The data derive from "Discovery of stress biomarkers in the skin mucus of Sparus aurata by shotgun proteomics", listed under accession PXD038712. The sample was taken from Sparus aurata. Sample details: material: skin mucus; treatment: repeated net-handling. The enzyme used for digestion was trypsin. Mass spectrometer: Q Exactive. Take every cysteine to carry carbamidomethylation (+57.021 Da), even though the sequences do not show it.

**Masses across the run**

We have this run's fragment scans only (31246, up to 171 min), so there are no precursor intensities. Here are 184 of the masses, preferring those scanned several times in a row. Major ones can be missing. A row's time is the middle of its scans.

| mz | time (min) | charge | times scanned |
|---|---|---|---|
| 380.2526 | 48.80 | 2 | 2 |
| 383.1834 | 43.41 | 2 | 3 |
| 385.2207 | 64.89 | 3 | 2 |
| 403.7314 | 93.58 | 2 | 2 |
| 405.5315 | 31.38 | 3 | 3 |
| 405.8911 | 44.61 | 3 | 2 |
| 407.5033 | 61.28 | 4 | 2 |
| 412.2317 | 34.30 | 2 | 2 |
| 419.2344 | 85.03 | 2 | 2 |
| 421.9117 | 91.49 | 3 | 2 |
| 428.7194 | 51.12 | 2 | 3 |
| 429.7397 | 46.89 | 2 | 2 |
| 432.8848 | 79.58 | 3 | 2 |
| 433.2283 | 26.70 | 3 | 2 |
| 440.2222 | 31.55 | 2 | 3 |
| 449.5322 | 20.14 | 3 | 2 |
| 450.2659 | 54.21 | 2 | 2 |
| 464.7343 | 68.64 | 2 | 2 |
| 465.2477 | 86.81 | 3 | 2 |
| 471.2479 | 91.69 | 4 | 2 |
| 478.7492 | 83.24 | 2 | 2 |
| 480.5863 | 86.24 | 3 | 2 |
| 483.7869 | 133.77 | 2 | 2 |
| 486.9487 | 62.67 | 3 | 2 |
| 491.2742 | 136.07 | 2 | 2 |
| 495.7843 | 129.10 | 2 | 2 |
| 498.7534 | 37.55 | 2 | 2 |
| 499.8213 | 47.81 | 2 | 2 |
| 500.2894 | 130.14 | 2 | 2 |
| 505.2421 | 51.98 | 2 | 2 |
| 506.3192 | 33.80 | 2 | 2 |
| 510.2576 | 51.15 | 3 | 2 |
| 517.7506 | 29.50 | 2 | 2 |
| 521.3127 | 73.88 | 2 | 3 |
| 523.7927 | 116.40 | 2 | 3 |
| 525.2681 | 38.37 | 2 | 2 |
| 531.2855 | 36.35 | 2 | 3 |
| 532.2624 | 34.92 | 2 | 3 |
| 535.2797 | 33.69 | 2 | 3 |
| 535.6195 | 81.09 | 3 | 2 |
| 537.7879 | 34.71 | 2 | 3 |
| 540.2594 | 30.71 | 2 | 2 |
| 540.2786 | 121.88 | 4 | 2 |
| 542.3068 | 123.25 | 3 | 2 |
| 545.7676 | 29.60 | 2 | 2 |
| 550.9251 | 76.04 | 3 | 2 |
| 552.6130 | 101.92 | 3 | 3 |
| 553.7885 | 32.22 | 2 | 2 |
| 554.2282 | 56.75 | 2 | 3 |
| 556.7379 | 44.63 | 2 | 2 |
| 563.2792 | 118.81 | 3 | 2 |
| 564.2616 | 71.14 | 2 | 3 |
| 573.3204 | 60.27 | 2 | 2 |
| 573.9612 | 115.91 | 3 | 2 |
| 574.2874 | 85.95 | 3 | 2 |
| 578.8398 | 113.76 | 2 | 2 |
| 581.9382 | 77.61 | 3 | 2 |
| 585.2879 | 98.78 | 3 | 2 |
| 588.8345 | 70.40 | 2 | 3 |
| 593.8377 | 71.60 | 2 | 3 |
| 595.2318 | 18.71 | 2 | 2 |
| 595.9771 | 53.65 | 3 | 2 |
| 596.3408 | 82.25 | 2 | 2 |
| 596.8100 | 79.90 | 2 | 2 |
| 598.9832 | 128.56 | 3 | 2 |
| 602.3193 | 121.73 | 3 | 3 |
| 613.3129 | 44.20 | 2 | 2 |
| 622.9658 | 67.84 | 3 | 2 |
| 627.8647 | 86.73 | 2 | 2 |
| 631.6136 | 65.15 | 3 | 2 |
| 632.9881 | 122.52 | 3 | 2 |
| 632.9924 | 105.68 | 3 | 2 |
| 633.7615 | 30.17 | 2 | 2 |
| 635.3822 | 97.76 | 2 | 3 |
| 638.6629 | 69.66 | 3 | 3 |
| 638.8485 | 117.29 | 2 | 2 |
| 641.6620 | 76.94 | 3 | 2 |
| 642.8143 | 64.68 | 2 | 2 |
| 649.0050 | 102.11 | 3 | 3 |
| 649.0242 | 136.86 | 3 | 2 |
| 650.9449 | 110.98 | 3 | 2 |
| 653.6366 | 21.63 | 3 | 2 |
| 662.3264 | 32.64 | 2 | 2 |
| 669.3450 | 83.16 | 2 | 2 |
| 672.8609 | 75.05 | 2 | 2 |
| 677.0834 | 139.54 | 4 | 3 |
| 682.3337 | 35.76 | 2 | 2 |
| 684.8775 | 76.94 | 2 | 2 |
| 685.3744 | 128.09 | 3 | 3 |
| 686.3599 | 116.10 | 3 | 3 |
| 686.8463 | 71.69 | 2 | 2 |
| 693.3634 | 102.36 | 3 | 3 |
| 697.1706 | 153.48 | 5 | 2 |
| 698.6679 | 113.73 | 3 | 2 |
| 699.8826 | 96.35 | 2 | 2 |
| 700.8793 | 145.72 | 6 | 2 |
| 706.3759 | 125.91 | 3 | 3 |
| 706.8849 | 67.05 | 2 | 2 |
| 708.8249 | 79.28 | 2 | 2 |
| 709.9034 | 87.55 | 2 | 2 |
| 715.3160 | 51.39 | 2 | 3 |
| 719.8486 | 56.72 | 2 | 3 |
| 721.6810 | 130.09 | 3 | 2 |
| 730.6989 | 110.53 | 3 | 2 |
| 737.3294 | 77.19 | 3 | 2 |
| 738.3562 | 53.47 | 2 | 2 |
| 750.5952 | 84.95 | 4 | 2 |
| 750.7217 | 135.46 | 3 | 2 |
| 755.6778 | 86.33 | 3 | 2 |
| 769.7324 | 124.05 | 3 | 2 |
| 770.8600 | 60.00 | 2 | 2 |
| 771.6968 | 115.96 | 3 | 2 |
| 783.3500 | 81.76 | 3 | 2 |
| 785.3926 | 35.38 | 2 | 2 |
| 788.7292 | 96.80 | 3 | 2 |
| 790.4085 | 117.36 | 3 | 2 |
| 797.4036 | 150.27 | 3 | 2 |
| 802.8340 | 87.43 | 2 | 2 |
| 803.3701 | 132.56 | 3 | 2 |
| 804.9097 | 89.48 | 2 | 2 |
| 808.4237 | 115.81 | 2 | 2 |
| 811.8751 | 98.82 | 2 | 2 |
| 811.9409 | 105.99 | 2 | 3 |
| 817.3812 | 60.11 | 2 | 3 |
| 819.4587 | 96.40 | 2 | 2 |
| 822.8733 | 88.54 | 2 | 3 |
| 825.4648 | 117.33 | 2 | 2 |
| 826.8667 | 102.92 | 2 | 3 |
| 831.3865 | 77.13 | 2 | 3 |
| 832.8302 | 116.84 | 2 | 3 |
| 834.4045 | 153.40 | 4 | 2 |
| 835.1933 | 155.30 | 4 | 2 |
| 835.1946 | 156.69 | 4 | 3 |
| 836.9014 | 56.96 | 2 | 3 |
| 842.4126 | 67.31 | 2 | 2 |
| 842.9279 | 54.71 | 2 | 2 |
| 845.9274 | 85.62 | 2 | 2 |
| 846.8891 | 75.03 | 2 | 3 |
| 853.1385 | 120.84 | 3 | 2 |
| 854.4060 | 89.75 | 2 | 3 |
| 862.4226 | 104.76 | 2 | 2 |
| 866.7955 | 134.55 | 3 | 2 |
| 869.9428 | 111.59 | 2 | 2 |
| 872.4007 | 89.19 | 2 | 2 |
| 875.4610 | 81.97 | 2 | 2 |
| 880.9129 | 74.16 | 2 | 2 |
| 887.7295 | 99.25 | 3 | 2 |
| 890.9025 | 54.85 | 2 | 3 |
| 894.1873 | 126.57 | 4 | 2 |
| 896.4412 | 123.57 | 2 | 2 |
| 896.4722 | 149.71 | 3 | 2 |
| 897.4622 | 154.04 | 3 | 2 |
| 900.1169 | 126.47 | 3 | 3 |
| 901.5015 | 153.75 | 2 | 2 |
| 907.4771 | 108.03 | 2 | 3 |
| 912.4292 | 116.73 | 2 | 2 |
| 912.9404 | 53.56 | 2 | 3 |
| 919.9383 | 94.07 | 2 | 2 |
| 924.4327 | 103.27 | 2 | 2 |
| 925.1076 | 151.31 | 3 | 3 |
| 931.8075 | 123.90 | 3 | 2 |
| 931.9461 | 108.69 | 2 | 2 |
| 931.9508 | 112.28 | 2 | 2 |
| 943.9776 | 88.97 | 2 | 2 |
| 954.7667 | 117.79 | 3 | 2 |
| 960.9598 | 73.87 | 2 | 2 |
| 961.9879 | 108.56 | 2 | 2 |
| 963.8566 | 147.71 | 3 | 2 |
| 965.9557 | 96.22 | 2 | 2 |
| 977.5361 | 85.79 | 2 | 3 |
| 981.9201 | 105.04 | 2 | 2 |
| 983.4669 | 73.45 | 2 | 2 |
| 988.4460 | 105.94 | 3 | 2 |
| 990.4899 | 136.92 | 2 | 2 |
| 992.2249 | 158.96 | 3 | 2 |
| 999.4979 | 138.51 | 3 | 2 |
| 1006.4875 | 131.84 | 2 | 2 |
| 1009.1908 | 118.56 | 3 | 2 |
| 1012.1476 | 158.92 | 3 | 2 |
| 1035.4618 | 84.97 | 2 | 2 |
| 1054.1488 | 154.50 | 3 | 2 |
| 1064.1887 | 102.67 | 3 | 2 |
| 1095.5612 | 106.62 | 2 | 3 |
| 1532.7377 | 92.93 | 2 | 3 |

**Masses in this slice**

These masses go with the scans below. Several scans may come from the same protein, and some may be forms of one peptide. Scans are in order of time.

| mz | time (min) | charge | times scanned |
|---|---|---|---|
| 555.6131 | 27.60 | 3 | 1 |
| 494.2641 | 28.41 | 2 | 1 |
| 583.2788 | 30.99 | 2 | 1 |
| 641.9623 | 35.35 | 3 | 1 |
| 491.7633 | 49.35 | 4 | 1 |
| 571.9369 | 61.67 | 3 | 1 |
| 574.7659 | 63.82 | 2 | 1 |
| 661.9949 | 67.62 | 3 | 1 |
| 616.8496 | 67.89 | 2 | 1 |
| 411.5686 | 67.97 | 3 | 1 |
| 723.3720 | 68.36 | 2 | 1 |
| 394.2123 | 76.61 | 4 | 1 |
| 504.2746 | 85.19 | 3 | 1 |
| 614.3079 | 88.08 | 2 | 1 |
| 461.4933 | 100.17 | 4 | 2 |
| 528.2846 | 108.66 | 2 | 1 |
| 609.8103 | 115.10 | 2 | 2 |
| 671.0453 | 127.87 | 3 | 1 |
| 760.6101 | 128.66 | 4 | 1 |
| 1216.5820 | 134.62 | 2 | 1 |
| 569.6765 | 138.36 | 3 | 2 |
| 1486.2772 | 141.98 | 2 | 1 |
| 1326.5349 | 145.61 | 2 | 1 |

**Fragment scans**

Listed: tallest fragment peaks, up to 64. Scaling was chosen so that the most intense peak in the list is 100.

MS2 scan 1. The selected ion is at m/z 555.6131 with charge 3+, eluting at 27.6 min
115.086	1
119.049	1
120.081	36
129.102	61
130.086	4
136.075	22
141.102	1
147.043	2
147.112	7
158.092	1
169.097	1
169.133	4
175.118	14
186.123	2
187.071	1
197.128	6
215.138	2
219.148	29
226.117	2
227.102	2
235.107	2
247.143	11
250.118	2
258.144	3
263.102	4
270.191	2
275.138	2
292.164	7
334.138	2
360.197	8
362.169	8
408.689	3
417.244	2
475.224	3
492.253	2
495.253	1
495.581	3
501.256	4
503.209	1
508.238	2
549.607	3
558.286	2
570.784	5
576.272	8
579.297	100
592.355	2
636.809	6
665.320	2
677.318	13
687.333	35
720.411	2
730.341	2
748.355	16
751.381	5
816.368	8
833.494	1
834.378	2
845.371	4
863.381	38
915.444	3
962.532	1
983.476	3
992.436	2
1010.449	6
Hits:
* YKTDPQTERELER	99%
From: Periplakin (PPL, A0A671V0I1)
Marked peaks: 136.08: imm Y; 158.09: y1-NH3; 175.12: y1; 275.14: b2-NH3; 292.16: b2; 417.24: y3; 501.26: y12(3+); 508.24: b4; 549.61: p-H2O(3+); 570.78: y9-NH3(2+); 579.30: y9(2+); 636.81: y10(2+); 687.33: y11(2+); 751.38: y12(2+); 915.44: y7-NH3
Probable second peptide in the scan: VFDATTDNAR, charge 2, m/z 555.26; its peaks: 247.14: b2; 360.20: y3; 362.17: b3; 475.22: y4; 576.27: y5; 677.32: y6; 748.36: y7; 863.38: y8; 1010.45: y9

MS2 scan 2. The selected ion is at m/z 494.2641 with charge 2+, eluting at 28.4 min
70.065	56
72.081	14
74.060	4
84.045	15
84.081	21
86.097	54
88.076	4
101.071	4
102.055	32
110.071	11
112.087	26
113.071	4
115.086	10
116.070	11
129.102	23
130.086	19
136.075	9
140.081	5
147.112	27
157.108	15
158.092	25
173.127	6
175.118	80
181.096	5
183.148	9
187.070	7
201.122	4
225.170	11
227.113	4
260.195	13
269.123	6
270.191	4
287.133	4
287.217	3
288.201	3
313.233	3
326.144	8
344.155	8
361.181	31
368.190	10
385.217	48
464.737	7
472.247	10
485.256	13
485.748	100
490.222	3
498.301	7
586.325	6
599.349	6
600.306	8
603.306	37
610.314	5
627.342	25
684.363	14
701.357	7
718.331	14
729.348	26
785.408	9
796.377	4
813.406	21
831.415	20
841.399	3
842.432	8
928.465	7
Hits:
* RLDLEGER	99%
From: Periplakin (PPL, A0A671V0I1)
Marked peaks: 84.05: imm E-H2O; 86.10: imm L/I; 102.06: imm E; 112.09: imm R-NH3; 157.11: y1-H2O; 158.09: y1-NH3; 175.12: y1; 187.07: int EG; 270.19: b2; 287.13: y2-NH3; 344.16: y3-NH3; 361.18: y3; 368.19: b3-NH3; 385.22: b3; 485.26: p-H2O(2+); 485.75: p-NH3(2+); 490.22: y4; 498.30: b4; 599.35: a5; 603.31: y5; 610.31: b5-NH3; 627.34: b5; 684.36: b6; 718.33: y6; 785.41: a7; 796.38: b7-NH3; 813.41: b7; 831.42: y7

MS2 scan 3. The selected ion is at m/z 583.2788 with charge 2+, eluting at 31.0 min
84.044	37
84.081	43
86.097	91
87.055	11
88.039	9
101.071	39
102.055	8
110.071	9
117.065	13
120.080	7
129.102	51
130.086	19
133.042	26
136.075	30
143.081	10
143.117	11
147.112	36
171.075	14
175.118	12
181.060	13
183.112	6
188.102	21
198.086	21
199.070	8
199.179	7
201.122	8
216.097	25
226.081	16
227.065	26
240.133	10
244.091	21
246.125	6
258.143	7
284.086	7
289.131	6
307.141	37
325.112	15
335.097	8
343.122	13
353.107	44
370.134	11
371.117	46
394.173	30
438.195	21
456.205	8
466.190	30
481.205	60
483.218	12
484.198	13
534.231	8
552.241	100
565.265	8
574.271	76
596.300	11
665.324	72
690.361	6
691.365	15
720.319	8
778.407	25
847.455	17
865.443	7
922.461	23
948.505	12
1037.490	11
Hits:
* QDGSLLASSCK	99%
From: Coronin (CORO7, A0A671Y994)
Marked peaks: 84.04: imm Q-NH3; 84.08: imm K-NH3; 86.10: imm L/I; 88.04: imm D; 101.07: a1; 129.10: y1-H2O; 130.09: y1-NH3; 133.04: imm C(cam); 147.11: y1; 183.11: int SL-H2O; 201.12: int SL; 216.10: a2; 226.08: b2-H2O; 227.07: b2-NH3; 240.13: int GSL-H2O; 244.09: b2; 258.14: int GSL; 284.09: b3-NH3; 289.13: y2-H2O; 307.14: y2; 370.13: b4-H2O; 371.12: b4-NH3; 394.17: y3; 481.21: y4; 483.22: b5-H2O; 484.20: b5-NH3; 534.23: y5-H2O; 552.24: y5; 574.27: p-H2O(2+); 596.30: b6-H2O; 665.32: y6; 778.41: y7; 865.44: y8; 922.46: y9; 1037.49: y10

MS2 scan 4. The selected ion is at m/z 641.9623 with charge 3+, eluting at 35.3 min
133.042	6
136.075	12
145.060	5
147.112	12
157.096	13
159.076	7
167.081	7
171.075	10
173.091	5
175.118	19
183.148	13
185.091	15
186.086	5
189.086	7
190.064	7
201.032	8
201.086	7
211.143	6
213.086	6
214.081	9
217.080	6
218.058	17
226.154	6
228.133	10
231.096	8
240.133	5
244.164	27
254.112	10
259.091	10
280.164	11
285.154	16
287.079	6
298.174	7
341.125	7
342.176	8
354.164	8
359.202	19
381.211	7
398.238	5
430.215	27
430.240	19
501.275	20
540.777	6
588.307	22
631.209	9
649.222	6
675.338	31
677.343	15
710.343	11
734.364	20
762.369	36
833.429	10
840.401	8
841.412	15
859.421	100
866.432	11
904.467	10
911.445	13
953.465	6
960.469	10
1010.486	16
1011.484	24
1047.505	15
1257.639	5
Hits:
* GCSTSSSPLSTPSSSAAPSR	99%
From: Coronin (CORO7, A0A671Y994)
Marked peaks: 133.04: imm C(cam); 157.10: int SP-CO; 159.08: int SA; 167.08: int SP-H2O; 171.08: int ST-H2O; 175.12: y1; 183.15: int PL-CO; 185.09: int SP; 189.09: int ST; 190.06: a2; 211.14: int PL; 218.06: b2; 240.13: int AAP; 280.16: int SPL-H2O; 287.08: b3-H2O; 298.17: int SPL; 342.18: y3-NH3; 359.20: y3; 430.22: y9(2+); 430.24: y4; 501.28: y5; 588.31: y6; 649.22: b7-H2O; 675.34: y7; 762.37: y8; 841.41: y9-H2O; 859.42: y9; 960.47: y10; 1047.51: y11; 1257.64: y13

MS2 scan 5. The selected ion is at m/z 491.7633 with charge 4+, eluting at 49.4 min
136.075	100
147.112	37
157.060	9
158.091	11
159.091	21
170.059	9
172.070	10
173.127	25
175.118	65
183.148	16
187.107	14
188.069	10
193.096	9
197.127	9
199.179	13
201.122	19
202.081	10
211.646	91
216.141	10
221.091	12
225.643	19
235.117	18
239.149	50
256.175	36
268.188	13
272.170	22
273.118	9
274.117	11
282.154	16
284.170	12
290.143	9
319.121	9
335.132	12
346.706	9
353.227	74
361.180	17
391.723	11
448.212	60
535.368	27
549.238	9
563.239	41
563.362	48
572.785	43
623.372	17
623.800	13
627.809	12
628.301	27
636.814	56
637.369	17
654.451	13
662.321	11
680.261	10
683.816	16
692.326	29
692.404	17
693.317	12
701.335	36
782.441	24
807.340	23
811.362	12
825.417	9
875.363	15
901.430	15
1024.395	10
Hits:
* VRPPLEQSRPLQDSADR	99%
From: Periplakin (PPL, A0A671V0I1)
Marked peaks: 158.09: y1-NH3; 175.12: y1; 225.64: b4(2+); 239.15: b2-NH3; 256.18: b2; 273.12: y2-NH3; 290.14: y2; 346.71: b6(2+); 353.23: b3; 361.18: y3; 448.21: y4; 535.37: a5; 563.24: y5; 563.36: b5; 572.79: y10(2+); 627.81: y11-H2O(2+); 628.30: y11-NH3(2+); 636.81: y11(2+); 637.37: b11(2+); 692.33: y12-H2O(2+); 692.40: b6; 701.34: y12(2+); 901.43: y8

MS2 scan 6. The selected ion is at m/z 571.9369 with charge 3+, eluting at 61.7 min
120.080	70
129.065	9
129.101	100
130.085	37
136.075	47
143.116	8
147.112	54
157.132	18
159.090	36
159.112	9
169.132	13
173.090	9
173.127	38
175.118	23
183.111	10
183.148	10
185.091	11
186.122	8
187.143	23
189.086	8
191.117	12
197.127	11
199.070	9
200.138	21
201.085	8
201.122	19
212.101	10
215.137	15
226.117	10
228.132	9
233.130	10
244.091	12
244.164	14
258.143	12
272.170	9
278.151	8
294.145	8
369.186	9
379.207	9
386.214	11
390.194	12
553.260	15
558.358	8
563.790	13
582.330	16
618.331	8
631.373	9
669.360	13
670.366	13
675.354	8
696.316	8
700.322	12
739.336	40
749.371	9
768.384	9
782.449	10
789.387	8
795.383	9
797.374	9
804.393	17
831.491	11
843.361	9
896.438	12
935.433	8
Hits:
* LQHPQAEMIEQDM[Oxidation]K	55%
* LQHPQAEM[Oxidation]IEQDMK	30%
The site of the modification is ambiguous.
From: Periplakin (PPL, A0A671V0I1)
Marked peaks (first sequence): 129.10: y1-H2O; 130.09: y1-NH3; 147.11: y1; 294.15: y2; 379.21: b3; 675.35: b6; 804.39: b7; 935.43: b8

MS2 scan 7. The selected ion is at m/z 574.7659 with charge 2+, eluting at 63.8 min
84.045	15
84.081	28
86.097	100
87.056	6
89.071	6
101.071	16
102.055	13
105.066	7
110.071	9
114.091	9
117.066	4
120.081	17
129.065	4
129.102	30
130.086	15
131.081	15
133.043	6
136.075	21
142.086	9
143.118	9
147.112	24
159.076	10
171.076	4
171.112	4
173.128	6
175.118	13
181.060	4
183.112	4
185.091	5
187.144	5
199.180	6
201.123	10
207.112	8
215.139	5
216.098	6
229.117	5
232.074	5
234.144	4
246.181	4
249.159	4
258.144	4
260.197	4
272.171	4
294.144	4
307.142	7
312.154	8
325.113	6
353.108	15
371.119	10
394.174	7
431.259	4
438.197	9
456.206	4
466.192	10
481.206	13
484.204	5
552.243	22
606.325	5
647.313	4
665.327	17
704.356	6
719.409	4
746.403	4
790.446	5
Relative to scan 3, the neutral mass is about 17.03 Da lighter. Shared peaks include scan 3's y1, y2, y3, y4, y5 and y6.
Hits:
* [Gln->pyro-Glu]-QDGSLLASSCK	99%
From: Coronin (CORO7, A0A671Y994)
Marked peaks: 84.05: a1; 84.08: imm K-NH3; 86.10: imm L/I; 101.07: imm Q; 129.10: y1-H2O; 130.09: y1-NH3; 131.08: int AS-CO; 133.04: imm C(cam); 147.11: y1; 159.08: int AS; 173.13: int SL-CO; 183.11: int SL-H2O; 201.12: int SL; 258.14: int GSL; 307.14: y2; 353.11: b4-H2O; 371.12: b4; 394.17: y3; 456.21: a5; 466.19: b5-H2O; 481.21: y4; 484.20: b5; 552.24: y5; 647.31: y6-H2O; 665.33: y6

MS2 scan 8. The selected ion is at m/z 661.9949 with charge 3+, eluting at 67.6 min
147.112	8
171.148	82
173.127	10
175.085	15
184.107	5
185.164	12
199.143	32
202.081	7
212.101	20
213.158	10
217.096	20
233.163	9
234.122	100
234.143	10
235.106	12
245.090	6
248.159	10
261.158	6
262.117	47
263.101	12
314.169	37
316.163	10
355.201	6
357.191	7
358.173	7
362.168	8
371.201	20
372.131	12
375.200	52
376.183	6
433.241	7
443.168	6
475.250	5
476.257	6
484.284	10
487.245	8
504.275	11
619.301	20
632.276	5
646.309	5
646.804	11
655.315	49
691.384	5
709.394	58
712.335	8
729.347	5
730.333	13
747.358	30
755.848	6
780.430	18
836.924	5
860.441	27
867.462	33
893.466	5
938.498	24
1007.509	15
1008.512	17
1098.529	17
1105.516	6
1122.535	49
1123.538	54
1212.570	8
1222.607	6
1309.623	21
Hits:
* NFLVSNPNCASAPQLHSK	99%
From: Periplakin (PPL, A0A671V0I1)
Marked peaks: 147.11: y1; 184.11: int NP-CO; 185.16: int LV-CO; 202.08: int SN; 212.10: int NP; 213.16: int LV; 233.16: int FL-CO; 234.12: a2; 234.14: y2; 245.09: b2-NH3; 261.16: int FL; 262.12: b2; 355.20: y6(2+); 357.19: b3-H2O; 358.17: b3-NH3; 371.20: y3; 372.13: int PNC; 375.20: b3; 443.17: int PNCA; 476.26: int PQLH; 484.28: y4; 646.31: y12-H2O(2+); 646.80: y12-NH3(2+); 655.32: y12(2+); 691.38: y6-H2O; 709.39: y6; 712.34: y13(2+); 755.85: y14(2+); 780.43: y7; 867.46: y8; 938.50: y9; 1098.53: y10; 1212.57: y11; 1309.62: y12
Probable second peptide in the scan: VVDFLQDQQTK, charge 2, m/z 660.84; its peaks: 199.14: b2; 248.16: y2; 314.17: b3; 504.28: y4; 619.30: y5; 747.36: y6; 860.44: y7; 1007.51: y8; 1122.54: y9

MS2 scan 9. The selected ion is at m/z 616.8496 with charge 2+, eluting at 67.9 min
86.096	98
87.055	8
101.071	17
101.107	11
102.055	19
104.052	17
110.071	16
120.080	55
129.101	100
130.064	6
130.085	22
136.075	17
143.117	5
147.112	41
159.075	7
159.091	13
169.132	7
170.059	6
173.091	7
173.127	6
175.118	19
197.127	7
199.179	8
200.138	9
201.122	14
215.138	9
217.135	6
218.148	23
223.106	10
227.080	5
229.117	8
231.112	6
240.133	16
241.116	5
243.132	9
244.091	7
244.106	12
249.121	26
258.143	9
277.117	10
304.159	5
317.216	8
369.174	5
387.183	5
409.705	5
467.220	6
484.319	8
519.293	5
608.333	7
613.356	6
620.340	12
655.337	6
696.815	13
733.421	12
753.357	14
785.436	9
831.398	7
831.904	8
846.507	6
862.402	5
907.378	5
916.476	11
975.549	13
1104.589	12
Hits:
* KEELLTAMVAK	99%
From: Coronin (CORO7, A0A671Y994)
Marked peaks: 86.10: imm L/I; 101.11: a1; 102.06: imm E; 104.05: imm M; 129.10: y1-H2O; 130.09: y1-NH3; 147.11: y1; 173.09: int TA; 197.13: int LT-H2O; 200.14: y2-H2O; 201.12: y2-NH3; 215.14: int LT; 218.15: y2; 240.13: b2-H2O; 241.12: b2-NH3; 243.13: int EL; 258.14: b2; 317.22: y3; 369.17: b3-H2O; 387.18: b3; 519.29: y5; 608.33: p-NH3(2+); 613.36: b5; 620.34: y6; 733.42: y7; 785.44: b7; 846.51: y8; 916.48: b8; 975.55: y9; 1104.59: y10

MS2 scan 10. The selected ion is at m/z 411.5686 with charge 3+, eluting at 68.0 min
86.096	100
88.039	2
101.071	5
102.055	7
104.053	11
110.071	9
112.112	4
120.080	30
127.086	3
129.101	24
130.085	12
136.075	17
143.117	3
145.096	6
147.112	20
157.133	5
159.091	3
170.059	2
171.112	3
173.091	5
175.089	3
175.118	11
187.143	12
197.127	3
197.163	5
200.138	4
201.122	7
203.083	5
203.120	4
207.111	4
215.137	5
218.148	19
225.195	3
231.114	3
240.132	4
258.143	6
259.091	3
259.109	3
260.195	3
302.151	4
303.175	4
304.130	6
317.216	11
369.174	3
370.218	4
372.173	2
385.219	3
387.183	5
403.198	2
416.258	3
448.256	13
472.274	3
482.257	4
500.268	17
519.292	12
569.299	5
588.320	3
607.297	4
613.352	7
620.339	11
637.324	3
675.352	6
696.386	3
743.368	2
Same neutral mass as scan 9, at another charge and at about the same time. Shared peaks include that scan's b2, b3, b5, y1, y2, y3, y5 and y6.
Hits:
* KEELLTAMVAK	99%
From: Coronin (CORO7, A0A671Y994)
Marked peaks: 86.10: imm L/I; 102.06: imm E; 104.05: imm M; 129.10: y1-H2O; 130.09: y1-NH3; 143.12: int VA-CO; 145.10: int TA-CO; 147.11: y1; 171.11: int VA; 173.09: int TA; 175.09: int AM-CO; 187.14: int LT-CO; 197.13: int LT-H2O; 200.14: y2-H2O; 201.12: y2-NH3; 203.08: int AM; 203.12: int MV-CO; 215.14: int LT; 218.15: y2; 231.11: int MV; 240.13: b2-H2O; 258.14: b2; 259.09: int EE; 302.15: int AMV; 304.13: int TAM; 317.22: y3; 369.17: b3-H2O; 372.17: int EEL; 387.18: b3; 403.20: int TAMV; 448.26: y4; 472.27: a4; 482.26: b4-H2O; 500.27: b4; 519.29: y5; 613.35: b5; 620.34: y6; 696.39: b6-H2O

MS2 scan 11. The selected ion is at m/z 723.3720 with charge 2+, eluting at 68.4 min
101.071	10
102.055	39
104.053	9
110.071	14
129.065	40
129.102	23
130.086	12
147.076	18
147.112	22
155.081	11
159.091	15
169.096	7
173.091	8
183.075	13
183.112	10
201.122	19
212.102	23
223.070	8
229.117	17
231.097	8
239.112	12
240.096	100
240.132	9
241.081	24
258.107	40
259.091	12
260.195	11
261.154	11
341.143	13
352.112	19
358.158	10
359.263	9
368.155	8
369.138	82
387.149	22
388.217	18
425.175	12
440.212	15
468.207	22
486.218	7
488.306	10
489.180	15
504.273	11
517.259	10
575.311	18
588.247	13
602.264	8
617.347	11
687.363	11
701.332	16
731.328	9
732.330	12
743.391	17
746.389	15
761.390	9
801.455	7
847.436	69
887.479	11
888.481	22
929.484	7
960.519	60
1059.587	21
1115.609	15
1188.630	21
Hits:
* EQEVITEEEVIK	99%
From: Periplakin (PPL, A0A671V0I1)
Marked peaks: 101.07: imm Q; 102.06: a1; 129.10: y1-H2O; 130.09: y1-NH3; 147.11: y1; 201.12: int EV-CO; 229.12: int EV; 231.10: int TE; 240.10: b2-H2O; 241.08: b2-NH3; 258.11: b2; 259.09: int EE; 260.20: y2; 358.16: int EEV; 359.26: y3; 369.14: b3-H2O; 387.15: b3; 468.21: b4-H2O; 486.22: b4; 488.31: y4; 489.18: int TEEE; 617.35: y5; 746.39: y6; 847.44: y7; 960.52: y8; 1059.59: y9; 1188.63: y10
Probable second peptide in the scan: EAGAGGLSIAVEGPSK, charge 2, m/z 721.88; its peaks: 388.22: y4; 517.26: y5; 687.36: y7; 887.48: y9

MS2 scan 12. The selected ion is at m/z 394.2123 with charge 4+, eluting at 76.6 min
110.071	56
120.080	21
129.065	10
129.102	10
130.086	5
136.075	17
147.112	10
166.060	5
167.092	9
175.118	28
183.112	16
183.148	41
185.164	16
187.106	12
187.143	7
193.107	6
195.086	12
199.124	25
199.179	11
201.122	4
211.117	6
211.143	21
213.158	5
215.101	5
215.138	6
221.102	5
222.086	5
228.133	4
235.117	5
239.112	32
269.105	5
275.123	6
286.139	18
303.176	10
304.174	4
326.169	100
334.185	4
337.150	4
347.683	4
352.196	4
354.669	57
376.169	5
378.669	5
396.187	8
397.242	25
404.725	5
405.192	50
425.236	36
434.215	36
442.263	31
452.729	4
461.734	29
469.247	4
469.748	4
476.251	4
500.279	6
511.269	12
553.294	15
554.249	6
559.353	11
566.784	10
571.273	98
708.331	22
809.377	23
Hits:
* PIDVQVITHHMQR	99%
From: Uncharacterized protein (LOC115576991, A0A671WX96)
Marked peaks: 110.07: imm H; 175.12: y1; 183.15: a2; 185.16: int VI-CO; 187.11: int DV-CO; 187.14: int IT-CO; 211.12: int TH-CO; 211.14: b2; 213.16: int VI; 215.10: int DV; 215.14: int IT; 221.10: int TH-H2O; 228.13: int VQ; 239.11: int TH; 269.11: int HM; 275.12: int HH; 286.14: y4(2+); 303.18: y2; 326.17: b3; 334.19: int ITH-H2O; 352.20: int ITH; 354.67: y5(2+); 376.17: int THH; 396.19: y6-H2O(2+); 397.24: a4; 405.19: y6(2+); 425.24: b4; 434.22: y3; 442.26: int QVIT; 452.73: y7-H2O(2+); 461.73: y7(2+); 511.27: y8(2+); 553.29: b5; 554.25: y4-NH3; 566.78: y9-NH3(2+); 571.27: y4; 708.33: y5; 809.38: y6

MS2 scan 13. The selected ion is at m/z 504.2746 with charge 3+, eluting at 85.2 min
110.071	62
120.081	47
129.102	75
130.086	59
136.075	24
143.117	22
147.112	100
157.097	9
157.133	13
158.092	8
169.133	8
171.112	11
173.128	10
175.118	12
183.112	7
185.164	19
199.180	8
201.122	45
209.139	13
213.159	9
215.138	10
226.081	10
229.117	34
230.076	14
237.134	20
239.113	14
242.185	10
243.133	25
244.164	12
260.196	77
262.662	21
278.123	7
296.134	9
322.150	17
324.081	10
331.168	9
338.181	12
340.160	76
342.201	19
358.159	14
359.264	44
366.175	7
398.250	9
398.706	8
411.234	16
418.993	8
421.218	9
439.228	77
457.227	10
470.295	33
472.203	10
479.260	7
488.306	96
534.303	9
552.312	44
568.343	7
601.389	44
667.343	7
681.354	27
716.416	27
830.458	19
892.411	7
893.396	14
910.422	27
Hits:
* TTHVLENDLEVLK	99%
From: Periplakin (PPL, A0A671V0I1)
Marked peaks: 110.07: imm H; 129.10: y1-H2O; 130.09: y1-NH3; 147.11: y1; 185.16: int VL-CO; 201.12: int DL-CO; 209.14: int HV-CO; 213.16: int VL; 215.14: int LE-CO; 229.12: int DL; 230.08: int ND; 237.13: int HV; 239.11: int TH; 242.19: y2-H2O; 243.13: int LE; 260.20: y2; 322.15: b3-H2O; 338.18: int THV; 340.16: b3; 342.20: int VLE; 358.16: int DLE; 359.26: y3; 411.23: a4; 421.22: b4-H2O; 439.23: b4; 457.23: int DLEV; 470.30: y4-H2O; 472.20: int LEND; 479.26: int HVLE; 488.31: y4; 534.30: b5-H2O; 552.31: b5; 601.39: y5; 681.35: b6; 716.42: y6; 830.46: y7; 892.41: b8-H2O; 893.40: b8-NH3; 910.42: b8

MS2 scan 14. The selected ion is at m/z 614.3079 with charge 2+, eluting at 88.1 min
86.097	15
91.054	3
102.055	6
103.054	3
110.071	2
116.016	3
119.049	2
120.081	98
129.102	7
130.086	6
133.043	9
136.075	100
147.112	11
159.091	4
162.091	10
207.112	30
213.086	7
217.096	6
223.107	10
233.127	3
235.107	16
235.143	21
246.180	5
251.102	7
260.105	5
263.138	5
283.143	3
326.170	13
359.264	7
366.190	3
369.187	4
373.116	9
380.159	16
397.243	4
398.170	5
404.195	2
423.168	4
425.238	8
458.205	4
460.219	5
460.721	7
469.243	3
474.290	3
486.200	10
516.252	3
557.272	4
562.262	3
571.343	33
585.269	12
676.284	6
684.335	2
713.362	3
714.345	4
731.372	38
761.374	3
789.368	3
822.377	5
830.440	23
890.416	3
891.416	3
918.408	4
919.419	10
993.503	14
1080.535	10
Hits:
* FSYVCPDLVK	99%
From: Uncharacterized protein (LOC115576991, A0A671WX96)
Marked peaks: 86.10: imm L/I; 120.08: imm F; 129.10: y1-H2O; 130.09: y1-NH3; 133.04: imm C(cam); 136.08: imm Y; 147.11: y1; 207.11: a2; 213.09: int PD; 217.10: b2-H2O; 223.11: int SY-CO; 235.11: b2; 235.14: int YV-CO; 246.18: y2; 251.10: int SY; 260.11: int VC; 263.14: int YV; 326.17: int PDL; 359.26: y3; 366.19: y6(2+); 373.12: int CPD; 380.16: b3-H2O; 398.17: b3; 423.17: int YVC; 425.24: int PDLV; 474.29: y4; 486.20: int CPDL; 571.34: y5; 713.36: y6-H2O; 714.35: y6-NH3; 731.37: y6; 830.44: y7; 993.50: y8; 1080.54: y9

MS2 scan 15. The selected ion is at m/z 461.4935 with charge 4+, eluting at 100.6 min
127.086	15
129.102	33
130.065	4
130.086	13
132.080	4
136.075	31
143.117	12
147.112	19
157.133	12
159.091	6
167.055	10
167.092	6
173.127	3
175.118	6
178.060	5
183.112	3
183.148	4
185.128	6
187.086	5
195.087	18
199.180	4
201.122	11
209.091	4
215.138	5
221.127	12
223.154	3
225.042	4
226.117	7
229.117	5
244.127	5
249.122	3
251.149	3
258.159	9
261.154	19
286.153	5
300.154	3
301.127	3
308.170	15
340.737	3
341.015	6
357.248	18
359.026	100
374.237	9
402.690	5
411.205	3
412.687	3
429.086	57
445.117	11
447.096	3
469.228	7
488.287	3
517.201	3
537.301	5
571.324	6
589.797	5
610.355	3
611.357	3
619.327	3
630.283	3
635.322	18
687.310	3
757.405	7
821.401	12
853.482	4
Hits:
* LGHISEYHLQQYINK	99%
From: Periplakin (PPL, A0A671V0I1)
Marked peaks: 129.10: y1-H2O; 130.09: y1-NH3; 136.08: imm Y; 143.12: a2; 147.11: y1; 244.13: y2-NH3; 261.15: y2; 308.17: b3; 374.24: y3; 469.23: b8(2+); 517.20: int SEYH; 537.30: y4; 589.80: b10(2+)

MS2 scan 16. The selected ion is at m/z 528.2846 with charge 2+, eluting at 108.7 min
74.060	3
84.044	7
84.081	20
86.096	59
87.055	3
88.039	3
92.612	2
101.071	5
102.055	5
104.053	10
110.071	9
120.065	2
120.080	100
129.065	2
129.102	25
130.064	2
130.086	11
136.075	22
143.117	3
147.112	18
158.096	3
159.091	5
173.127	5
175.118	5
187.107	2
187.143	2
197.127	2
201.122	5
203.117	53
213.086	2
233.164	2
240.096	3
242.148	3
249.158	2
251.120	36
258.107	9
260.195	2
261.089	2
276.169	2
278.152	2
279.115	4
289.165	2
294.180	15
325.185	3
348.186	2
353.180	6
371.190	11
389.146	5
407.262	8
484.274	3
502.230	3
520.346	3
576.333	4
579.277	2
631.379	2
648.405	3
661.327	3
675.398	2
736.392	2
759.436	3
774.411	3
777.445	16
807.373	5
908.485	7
Hits:
* FMEQIIFK	99%
From: Uncharacterized protein (LOC115576991, A0A671WX96)
Marked peaks: 84.04: imm E-H2O; 84.08: imm K-NH3; 86.10: imm L/I; 101.07: imm Q; 102.06: imm E; 104.05: imm M; 120.08: imm F; 129.10: y1-H2O; 130.09: y1-NH3; 147.11: y1; 240.10: int EQ-H2O; 242.15: int QI; 251.12: a2; 258.11: int EQ; 261.09: int ME; 276.17: y2-H2O; 279.12: b2; 294.18: y2; 353.18: int EQI-H2O; 371.19: int EQI; 389.15: int MEQ; 407.26: y3; 484.27: int EQII; 502.23: int MEQI; 520.35: y4; 631.38: y5-NH3; 648.41: y5; 759.44: y6-H2O; 777.45: y6; 908.49: y7

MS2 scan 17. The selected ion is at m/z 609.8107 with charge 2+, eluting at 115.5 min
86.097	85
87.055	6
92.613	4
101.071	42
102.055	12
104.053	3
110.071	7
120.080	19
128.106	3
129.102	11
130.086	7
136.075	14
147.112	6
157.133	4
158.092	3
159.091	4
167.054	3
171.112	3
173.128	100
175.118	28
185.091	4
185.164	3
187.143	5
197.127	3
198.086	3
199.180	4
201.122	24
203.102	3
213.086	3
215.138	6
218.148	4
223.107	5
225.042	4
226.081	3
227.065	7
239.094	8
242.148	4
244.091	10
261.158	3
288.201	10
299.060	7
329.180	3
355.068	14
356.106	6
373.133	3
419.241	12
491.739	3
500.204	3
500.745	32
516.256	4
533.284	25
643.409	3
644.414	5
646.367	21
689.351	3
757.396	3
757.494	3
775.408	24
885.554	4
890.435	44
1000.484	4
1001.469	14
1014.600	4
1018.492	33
Hits:
* SLQDELNMLR	99%
From: Periplakin (PPL, A0A671V0I1)
Marked peaks: 86.10: imm L/I; 87.06: imm N; 101.07: imm Q; 102.06: imm E; 104.05: imm M; 158.09: y1-NH3; 173.13: a2; 175.12: y1; 201.12: b2; 242.15: int LQ; 244.09: int QD; 288.20: y2; 329.18: b3; 373.13: int QDE; 419.24: y3; 500.75: y8-H2O(2+); 516.26: y4-NH3; 533.28: y4; 646.37: y5; 757.40: y6-H2O; 775.41: y6; 890.44: y7; 1000.48: y8-H2O; 1001.47: y8-NH3; 1018.49: y8

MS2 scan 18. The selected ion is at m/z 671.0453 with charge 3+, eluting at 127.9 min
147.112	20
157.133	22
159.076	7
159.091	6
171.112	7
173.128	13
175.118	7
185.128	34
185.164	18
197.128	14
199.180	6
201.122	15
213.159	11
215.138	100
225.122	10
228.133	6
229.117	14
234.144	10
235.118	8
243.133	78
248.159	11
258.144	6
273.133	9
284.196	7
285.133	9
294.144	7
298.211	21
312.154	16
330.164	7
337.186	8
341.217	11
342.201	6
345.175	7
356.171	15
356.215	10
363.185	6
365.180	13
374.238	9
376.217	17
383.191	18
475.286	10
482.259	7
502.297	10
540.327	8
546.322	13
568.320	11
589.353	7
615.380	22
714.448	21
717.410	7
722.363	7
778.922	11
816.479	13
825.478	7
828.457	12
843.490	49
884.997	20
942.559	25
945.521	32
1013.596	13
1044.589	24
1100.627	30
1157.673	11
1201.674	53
Hits:
* LELVAFHPTSSGLLAVGATK	99%
From: Coronin (CORO7, A0A671Y994)
Marked peaks: 147.11: y1; 215.14: a2; 225.12: b2-H2O; 228.13: int AVG; 243.13: b2; 248.16: y2; 258.14: int SGL; 284.20: int LVA; 298.21: int LLA; 341.22: int LAVG; 342.20: int ELV; 345.18: int SSGL; 356.17: int AFH; 356.22: b3; 376.22: y4; 475.29: y5; 546.32: y6; 778.92: y16(2+); 828.46: y17(2+); 885.00: y18(2+); 1201.67: y13

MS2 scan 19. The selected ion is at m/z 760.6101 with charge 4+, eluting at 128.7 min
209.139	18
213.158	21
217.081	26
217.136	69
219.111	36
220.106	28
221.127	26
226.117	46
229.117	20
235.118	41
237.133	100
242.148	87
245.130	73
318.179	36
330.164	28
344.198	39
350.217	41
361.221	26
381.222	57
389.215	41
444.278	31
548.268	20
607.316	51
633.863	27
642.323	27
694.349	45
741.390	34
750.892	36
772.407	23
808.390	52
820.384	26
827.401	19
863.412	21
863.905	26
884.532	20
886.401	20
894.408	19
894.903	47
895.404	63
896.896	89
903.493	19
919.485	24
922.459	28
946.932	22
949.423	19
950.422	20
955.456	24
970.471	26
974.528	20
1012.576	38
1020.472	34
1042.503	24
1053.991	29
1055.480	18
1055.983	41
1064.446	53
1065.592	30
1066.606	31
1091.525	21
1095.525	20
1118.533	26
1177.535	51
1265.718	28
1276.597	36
Hits:
* VHIYEVVTEAPHFMPCSSFNSPEPHK	90%
From: Coronin (CORO7, A0A671Y994)
Marked peaks: 209.14: a2; 237.13: b2; 330.16: int VTE; 350.22: b3; 381.22: y3; 607.32: y5; 642.32: b5; 694.35: y6; 741.39: b6; 808.39: y7; 827.40: b14(2+); 946.93: b16-H2O(2+); 955.46: y8

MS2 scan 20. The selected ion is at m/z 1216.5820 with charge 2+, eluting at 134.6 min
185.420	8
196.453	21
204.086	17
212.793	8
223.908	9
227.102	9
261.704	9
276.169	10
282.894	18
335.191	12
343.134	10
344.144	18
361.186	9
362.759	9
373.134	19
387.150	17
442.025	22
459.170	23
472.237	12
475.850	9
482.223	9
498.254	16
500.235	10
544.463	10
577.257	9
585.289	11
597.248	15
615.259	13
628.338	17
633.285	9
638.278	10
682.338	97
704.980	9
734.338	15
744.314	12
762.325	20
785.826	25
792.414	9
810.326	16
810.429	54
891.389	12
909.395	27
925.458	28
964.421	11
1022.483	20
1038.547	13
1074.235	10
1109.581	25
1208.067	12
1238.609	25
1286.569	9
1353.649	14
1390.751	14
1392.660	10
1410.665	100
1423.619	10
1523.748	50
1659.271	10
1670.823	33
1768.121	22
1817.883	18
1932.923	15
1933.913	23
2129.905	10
Hits:
* GVDDLDFFIGDEAIDKPSYSTK	99%
From: Uncharacterized protein (LOC115576991, A0A671WX96)
Marked peaks: 335.19: y3; 344.14: int DDL; 373.13: int GDEA; 387.15: b4; 459.17: int DDLD; 472.24: a5; 482.22: b5-H2O; 498.25: y4; 500.24: b5; 585.29: y5; 597.25: b6-H2O; 615.26: b6; 682.34: y6; 744.31: b7-H2O; 762.33: b7; 792.41: y7-H2O; 810.43: y7; 891.39: b8-H2O; 909.40: b8; 925.46: y8; 1022.48: b9; 1038.55: y9; 1109.58: y10; 1208.07: p-NH3(2+); 1238.61: y11; 1353.65: y12; 1392.66: y13-H2O; 1410.67: y13; 1523.75: y14; 1670.82: y15; 1817.88: y16; 1932.92: y17; 1933.91: y17+i

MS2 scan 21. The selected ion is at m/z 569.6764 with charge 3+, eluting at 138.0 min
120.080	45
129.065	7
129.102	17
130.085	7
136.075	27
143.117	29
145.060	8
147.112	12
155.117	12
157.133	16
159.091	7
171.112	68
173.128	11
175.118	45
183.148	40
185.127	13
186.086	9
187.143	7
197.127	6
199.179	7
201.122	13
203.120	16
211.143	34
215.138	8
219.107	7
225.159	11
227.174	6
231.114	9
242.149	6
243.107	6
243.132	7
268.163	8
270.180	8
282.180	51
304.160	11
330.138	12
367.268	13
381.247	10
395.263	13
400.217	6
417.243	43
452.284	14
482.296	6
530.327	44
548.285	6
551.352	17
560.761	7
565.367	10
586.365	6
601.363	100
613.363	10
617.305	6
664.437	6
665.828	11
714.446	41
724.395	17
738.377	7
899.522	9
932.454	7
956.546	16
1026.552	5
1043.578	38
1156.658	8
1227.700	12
Hits:
* VAVPLAISGGQIAILER	99%
From: Coronin (CORO7, A0A671Y994)
Marked peaks: 143.12: a2; 145.06: int SG; 157.13: int LA-CO; 171.11: b2; 173.13: int IS-CO; 175.12: y1; 183.15: int PL-CO; 185.13: int LA; 186.09: int GQ; 197.13: int VP; 199.18: int IL-CO; 201.12: int IS; 211.14: int PL; 215.14: int LE-CO; 227.17: int IL; 242.15: int QI; 243.11: int GGQ; 243.13: int LE; 268.16: int AVP; 270.18: b3; 282.18: int PLA; 304.16: y2; 330.14: int SGGQ; 381.25: int AVPL; 395.26: int PLAI; 400.22: y3-NH3; 417.24: y3; 482.30: int PLAIS; 530.33: y4; 551.35: b6; 601.36: y5; 664.44: b7; 714.45: y6; 899.52: y8; 956.55: y9; 1026.55: y10-NH3; 1043.58: y10; 1156.66: y11; 1227.70: y12

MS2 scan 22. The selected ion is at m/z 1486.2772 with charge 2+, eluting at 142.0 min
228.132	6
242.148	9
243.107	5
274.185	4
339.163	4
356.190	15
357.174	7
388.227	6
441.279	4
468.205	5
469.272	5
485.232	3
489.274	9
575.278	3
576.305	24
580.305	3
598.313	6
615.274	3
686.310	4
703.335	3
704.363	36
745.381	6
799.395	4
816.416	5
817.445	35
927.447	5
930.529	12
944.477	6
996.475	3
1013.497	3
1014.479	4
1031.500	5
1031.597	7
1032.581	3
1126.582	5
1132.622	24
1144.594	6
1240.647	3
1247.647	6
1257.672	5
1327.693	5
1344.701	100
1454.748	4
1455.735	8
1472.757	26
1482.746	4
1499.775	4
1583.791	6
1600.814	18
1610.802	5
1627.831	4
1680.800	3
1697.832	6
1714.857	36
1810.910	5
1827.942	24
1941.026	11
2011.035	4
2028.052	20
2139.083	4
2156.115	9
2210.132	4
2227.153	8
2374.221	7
Hits:
* LQNLEFAQSLLNQQPDTTIIQSTNVR	99%
From: Periplakin (PPL, A0A671V0I1)
Marked peaks: 228.13: int NL; 242.15: b2; 243.11: int QN; 274.19: y2; 339.16: b3-NH3; 356.19: b3; 357.17: int NLE; 388.23: y3; 441.28: a4; 469.27: b4; 485.23: int QNLE; 489.27: y4; 576.31: y5; 580.31: b5-H2O; 598.31: b5; 704.36: y6; 745.38: b6; 799.40: b7-NH3; 816.42: b7; 817.45: y7; 927.45: b8-NH3; 930.53: y8; 944.48: b8; 1013.50: b9-H2O; 1014.48: b9-NH3; 1031.50: b9; 1126.58: b10-H2O; 1132.62: y10; 1144.59: b10; 1240.65: b11-NH3; 1247.65: y11; 1257.67: b11; 1344.70: y12; 1454.75: y13-H2O; 1455.74: y13-NH3; 1472.76: y13; 1482.75: b13-NH3; 1499.78: b13; 1583.79: y14-NH3; 1600.81: y14; 1610.80: b14-NH3; 1627.83: b14; 1697.83: y15-NH3; 1714.86: y15; 1810.91: y16-NH3; 1827.94: y16; 1941.03: y17; 2011.04: y18-NH3; 2028.05: y18; 2139.08: y19-NH3; 2156.12: y19; 2210.13: y20-NH3; 2227.15: y20; 2374.22: y21

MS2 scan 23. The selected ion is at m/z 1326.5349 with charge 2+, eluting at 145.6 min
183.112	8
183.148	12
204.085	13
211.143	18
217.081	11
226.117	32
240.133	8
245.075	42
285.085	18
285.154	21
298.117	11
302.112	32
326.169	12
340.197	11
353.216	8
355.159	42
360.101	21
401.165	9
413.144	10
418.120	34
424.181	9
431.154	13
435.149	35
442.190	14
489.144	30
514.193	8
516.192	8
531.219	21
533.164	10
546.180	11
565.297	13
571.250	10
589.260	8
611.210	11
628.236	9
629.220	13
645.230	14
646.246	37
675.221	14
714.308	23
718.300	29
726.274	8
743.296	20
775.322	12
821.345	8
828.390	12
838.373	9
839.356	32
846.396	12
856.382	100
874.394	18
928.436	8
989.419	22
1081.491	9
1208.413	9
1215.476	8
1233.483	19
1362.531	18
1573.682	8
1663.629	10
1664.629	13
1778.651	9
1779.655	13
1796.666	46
Hits:
* LGNMDDPLPQESFEGVDEDEWDD	90%
From: Coronin (CORO7, A0A671Y994)
Marked peaks: 285.15: b3; 326.17: int DPL; 355.16: int PQE; 360.10: int DED; 401.17: int EGVD; 413.14: int DEW-H2O; 431.15: int DEW; 435.15: y3; 442.19: int PQES; 489.14: int DEDE; 514.19: b5-NH3; 531.22: b5; 546.18: y4-H2O; 565.30: int PLPQE; 589.26: int PQESF; 628.24: b6-H2O; 629.22: b6-NH3; 646.25: b6; 718.30: int PQESFE; 726.27: b7-NH3; 743.30: b7; 828.39: a8; 838.37: b8-H2O; 839.36: b8-NH3; 856.38: b8; 1081.49: b10; 1208.41: y10; 1573.68: b14; 1778.65: y15-H2O; 1779.66: y15-NH3; 1796.67: y15

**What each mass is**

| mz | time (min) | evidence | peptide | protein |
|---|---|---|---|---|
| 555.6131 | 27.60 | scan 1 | YKTDPQTERELER | PPL |
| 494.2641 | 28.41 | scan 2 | RLDLEGER | PPL |
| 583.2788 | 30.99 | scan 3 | QDGSLLASSCK | CORO7 |
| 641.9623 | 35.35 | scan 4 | GCSTSSSPLSTPSSSAAPSR | CORO7 |
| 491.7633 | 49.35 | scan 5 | VRPPLEQSRPLQDSADR | PPL |
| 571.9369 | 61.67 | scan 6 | LQHPQAEMIEQDM[Oxidation]K (site uncertain) | PPL |
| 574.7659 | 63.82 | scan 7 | [Gln->pyro-Glu]-QDGSLLASSCK | CORO7 |
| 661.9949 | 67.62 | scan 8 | NFLVSNPNCASAPQLHSK | PPL |
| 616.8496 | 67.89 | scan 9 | KEELLTAMVAK | CORO7 |
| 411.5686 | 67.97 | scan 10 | KEELLTAMVAK | CORO7 |
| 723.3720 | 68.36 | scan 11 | EQEVITEEEVIK | PPL |
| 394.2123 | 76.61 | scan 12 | PIDVQVITHHMQR | Uncharacterized protein (A0A671WX96) |
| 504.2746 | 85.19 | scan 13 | TTHVLENDLEVLK | PPL |
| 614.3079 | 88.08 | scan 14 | FSYVCPDLVK | Uncharacterized protein (A0A671WX96) |
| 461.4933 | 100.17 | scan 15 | LGHISEYHLQQYINK | PPL |
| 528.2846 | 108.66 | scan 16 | FMEQIIFK | Uncharacterized protein (A0A671WX96) |
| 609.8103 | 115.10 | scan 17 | SLQDELNMLR | PPL |
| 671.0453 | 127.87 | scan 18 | LELVAFHPTSSGLLAVGATK | CORO7 |
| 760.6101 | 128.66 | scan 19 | VHIYEVVTEAPHFMPCSSFNSPEPHK | CORO7 |
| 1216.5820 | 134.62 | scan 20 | GVDDLDFFIGDEAIDKPSYSTK | Uncharacterized protein (A0A671WX96) |
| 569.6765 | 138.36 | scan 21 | VAVPLAISGGQIAILER | CORO7 |
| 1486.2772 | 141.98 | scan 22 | LQNLEFAQSLLNQQPDTTIIQSTNVR | PPL |
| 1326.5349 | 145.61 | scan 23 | LGNMDDPLPQESFEGVDEDEWDD | CORO7 |

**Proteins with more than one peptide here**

- Scans 1, 2, 5, 6, 8, 11, 13, 15, 17 and 22: 10 peptides of Periplakin (PPL, A0A671V0I1). These scans cover residues 91-104, 529-545, 572-589, 857-882, 964-976, 1049-1060, 1212-1221, 1239-1251, 1323-1330 and 1729-1743 of its 1758 residues.
- Scans 3, 4, 7, 9, 10, 18, 19, 21 and 23: 7 peptides of Coronin (CORO7, A0A671Y994). These scans cover residues 131-150, 181-191, 423-442, 515-531, 759-784 and 897-930 of its 930 residues.
- Scans 12, 14, 16 and 20: 4 peptides of Uncharacterized protein (LOC115576991, A0A671WX96). These scans cover residues 54-75, 92-99, 264-273 and 395-407 of its 451 residues.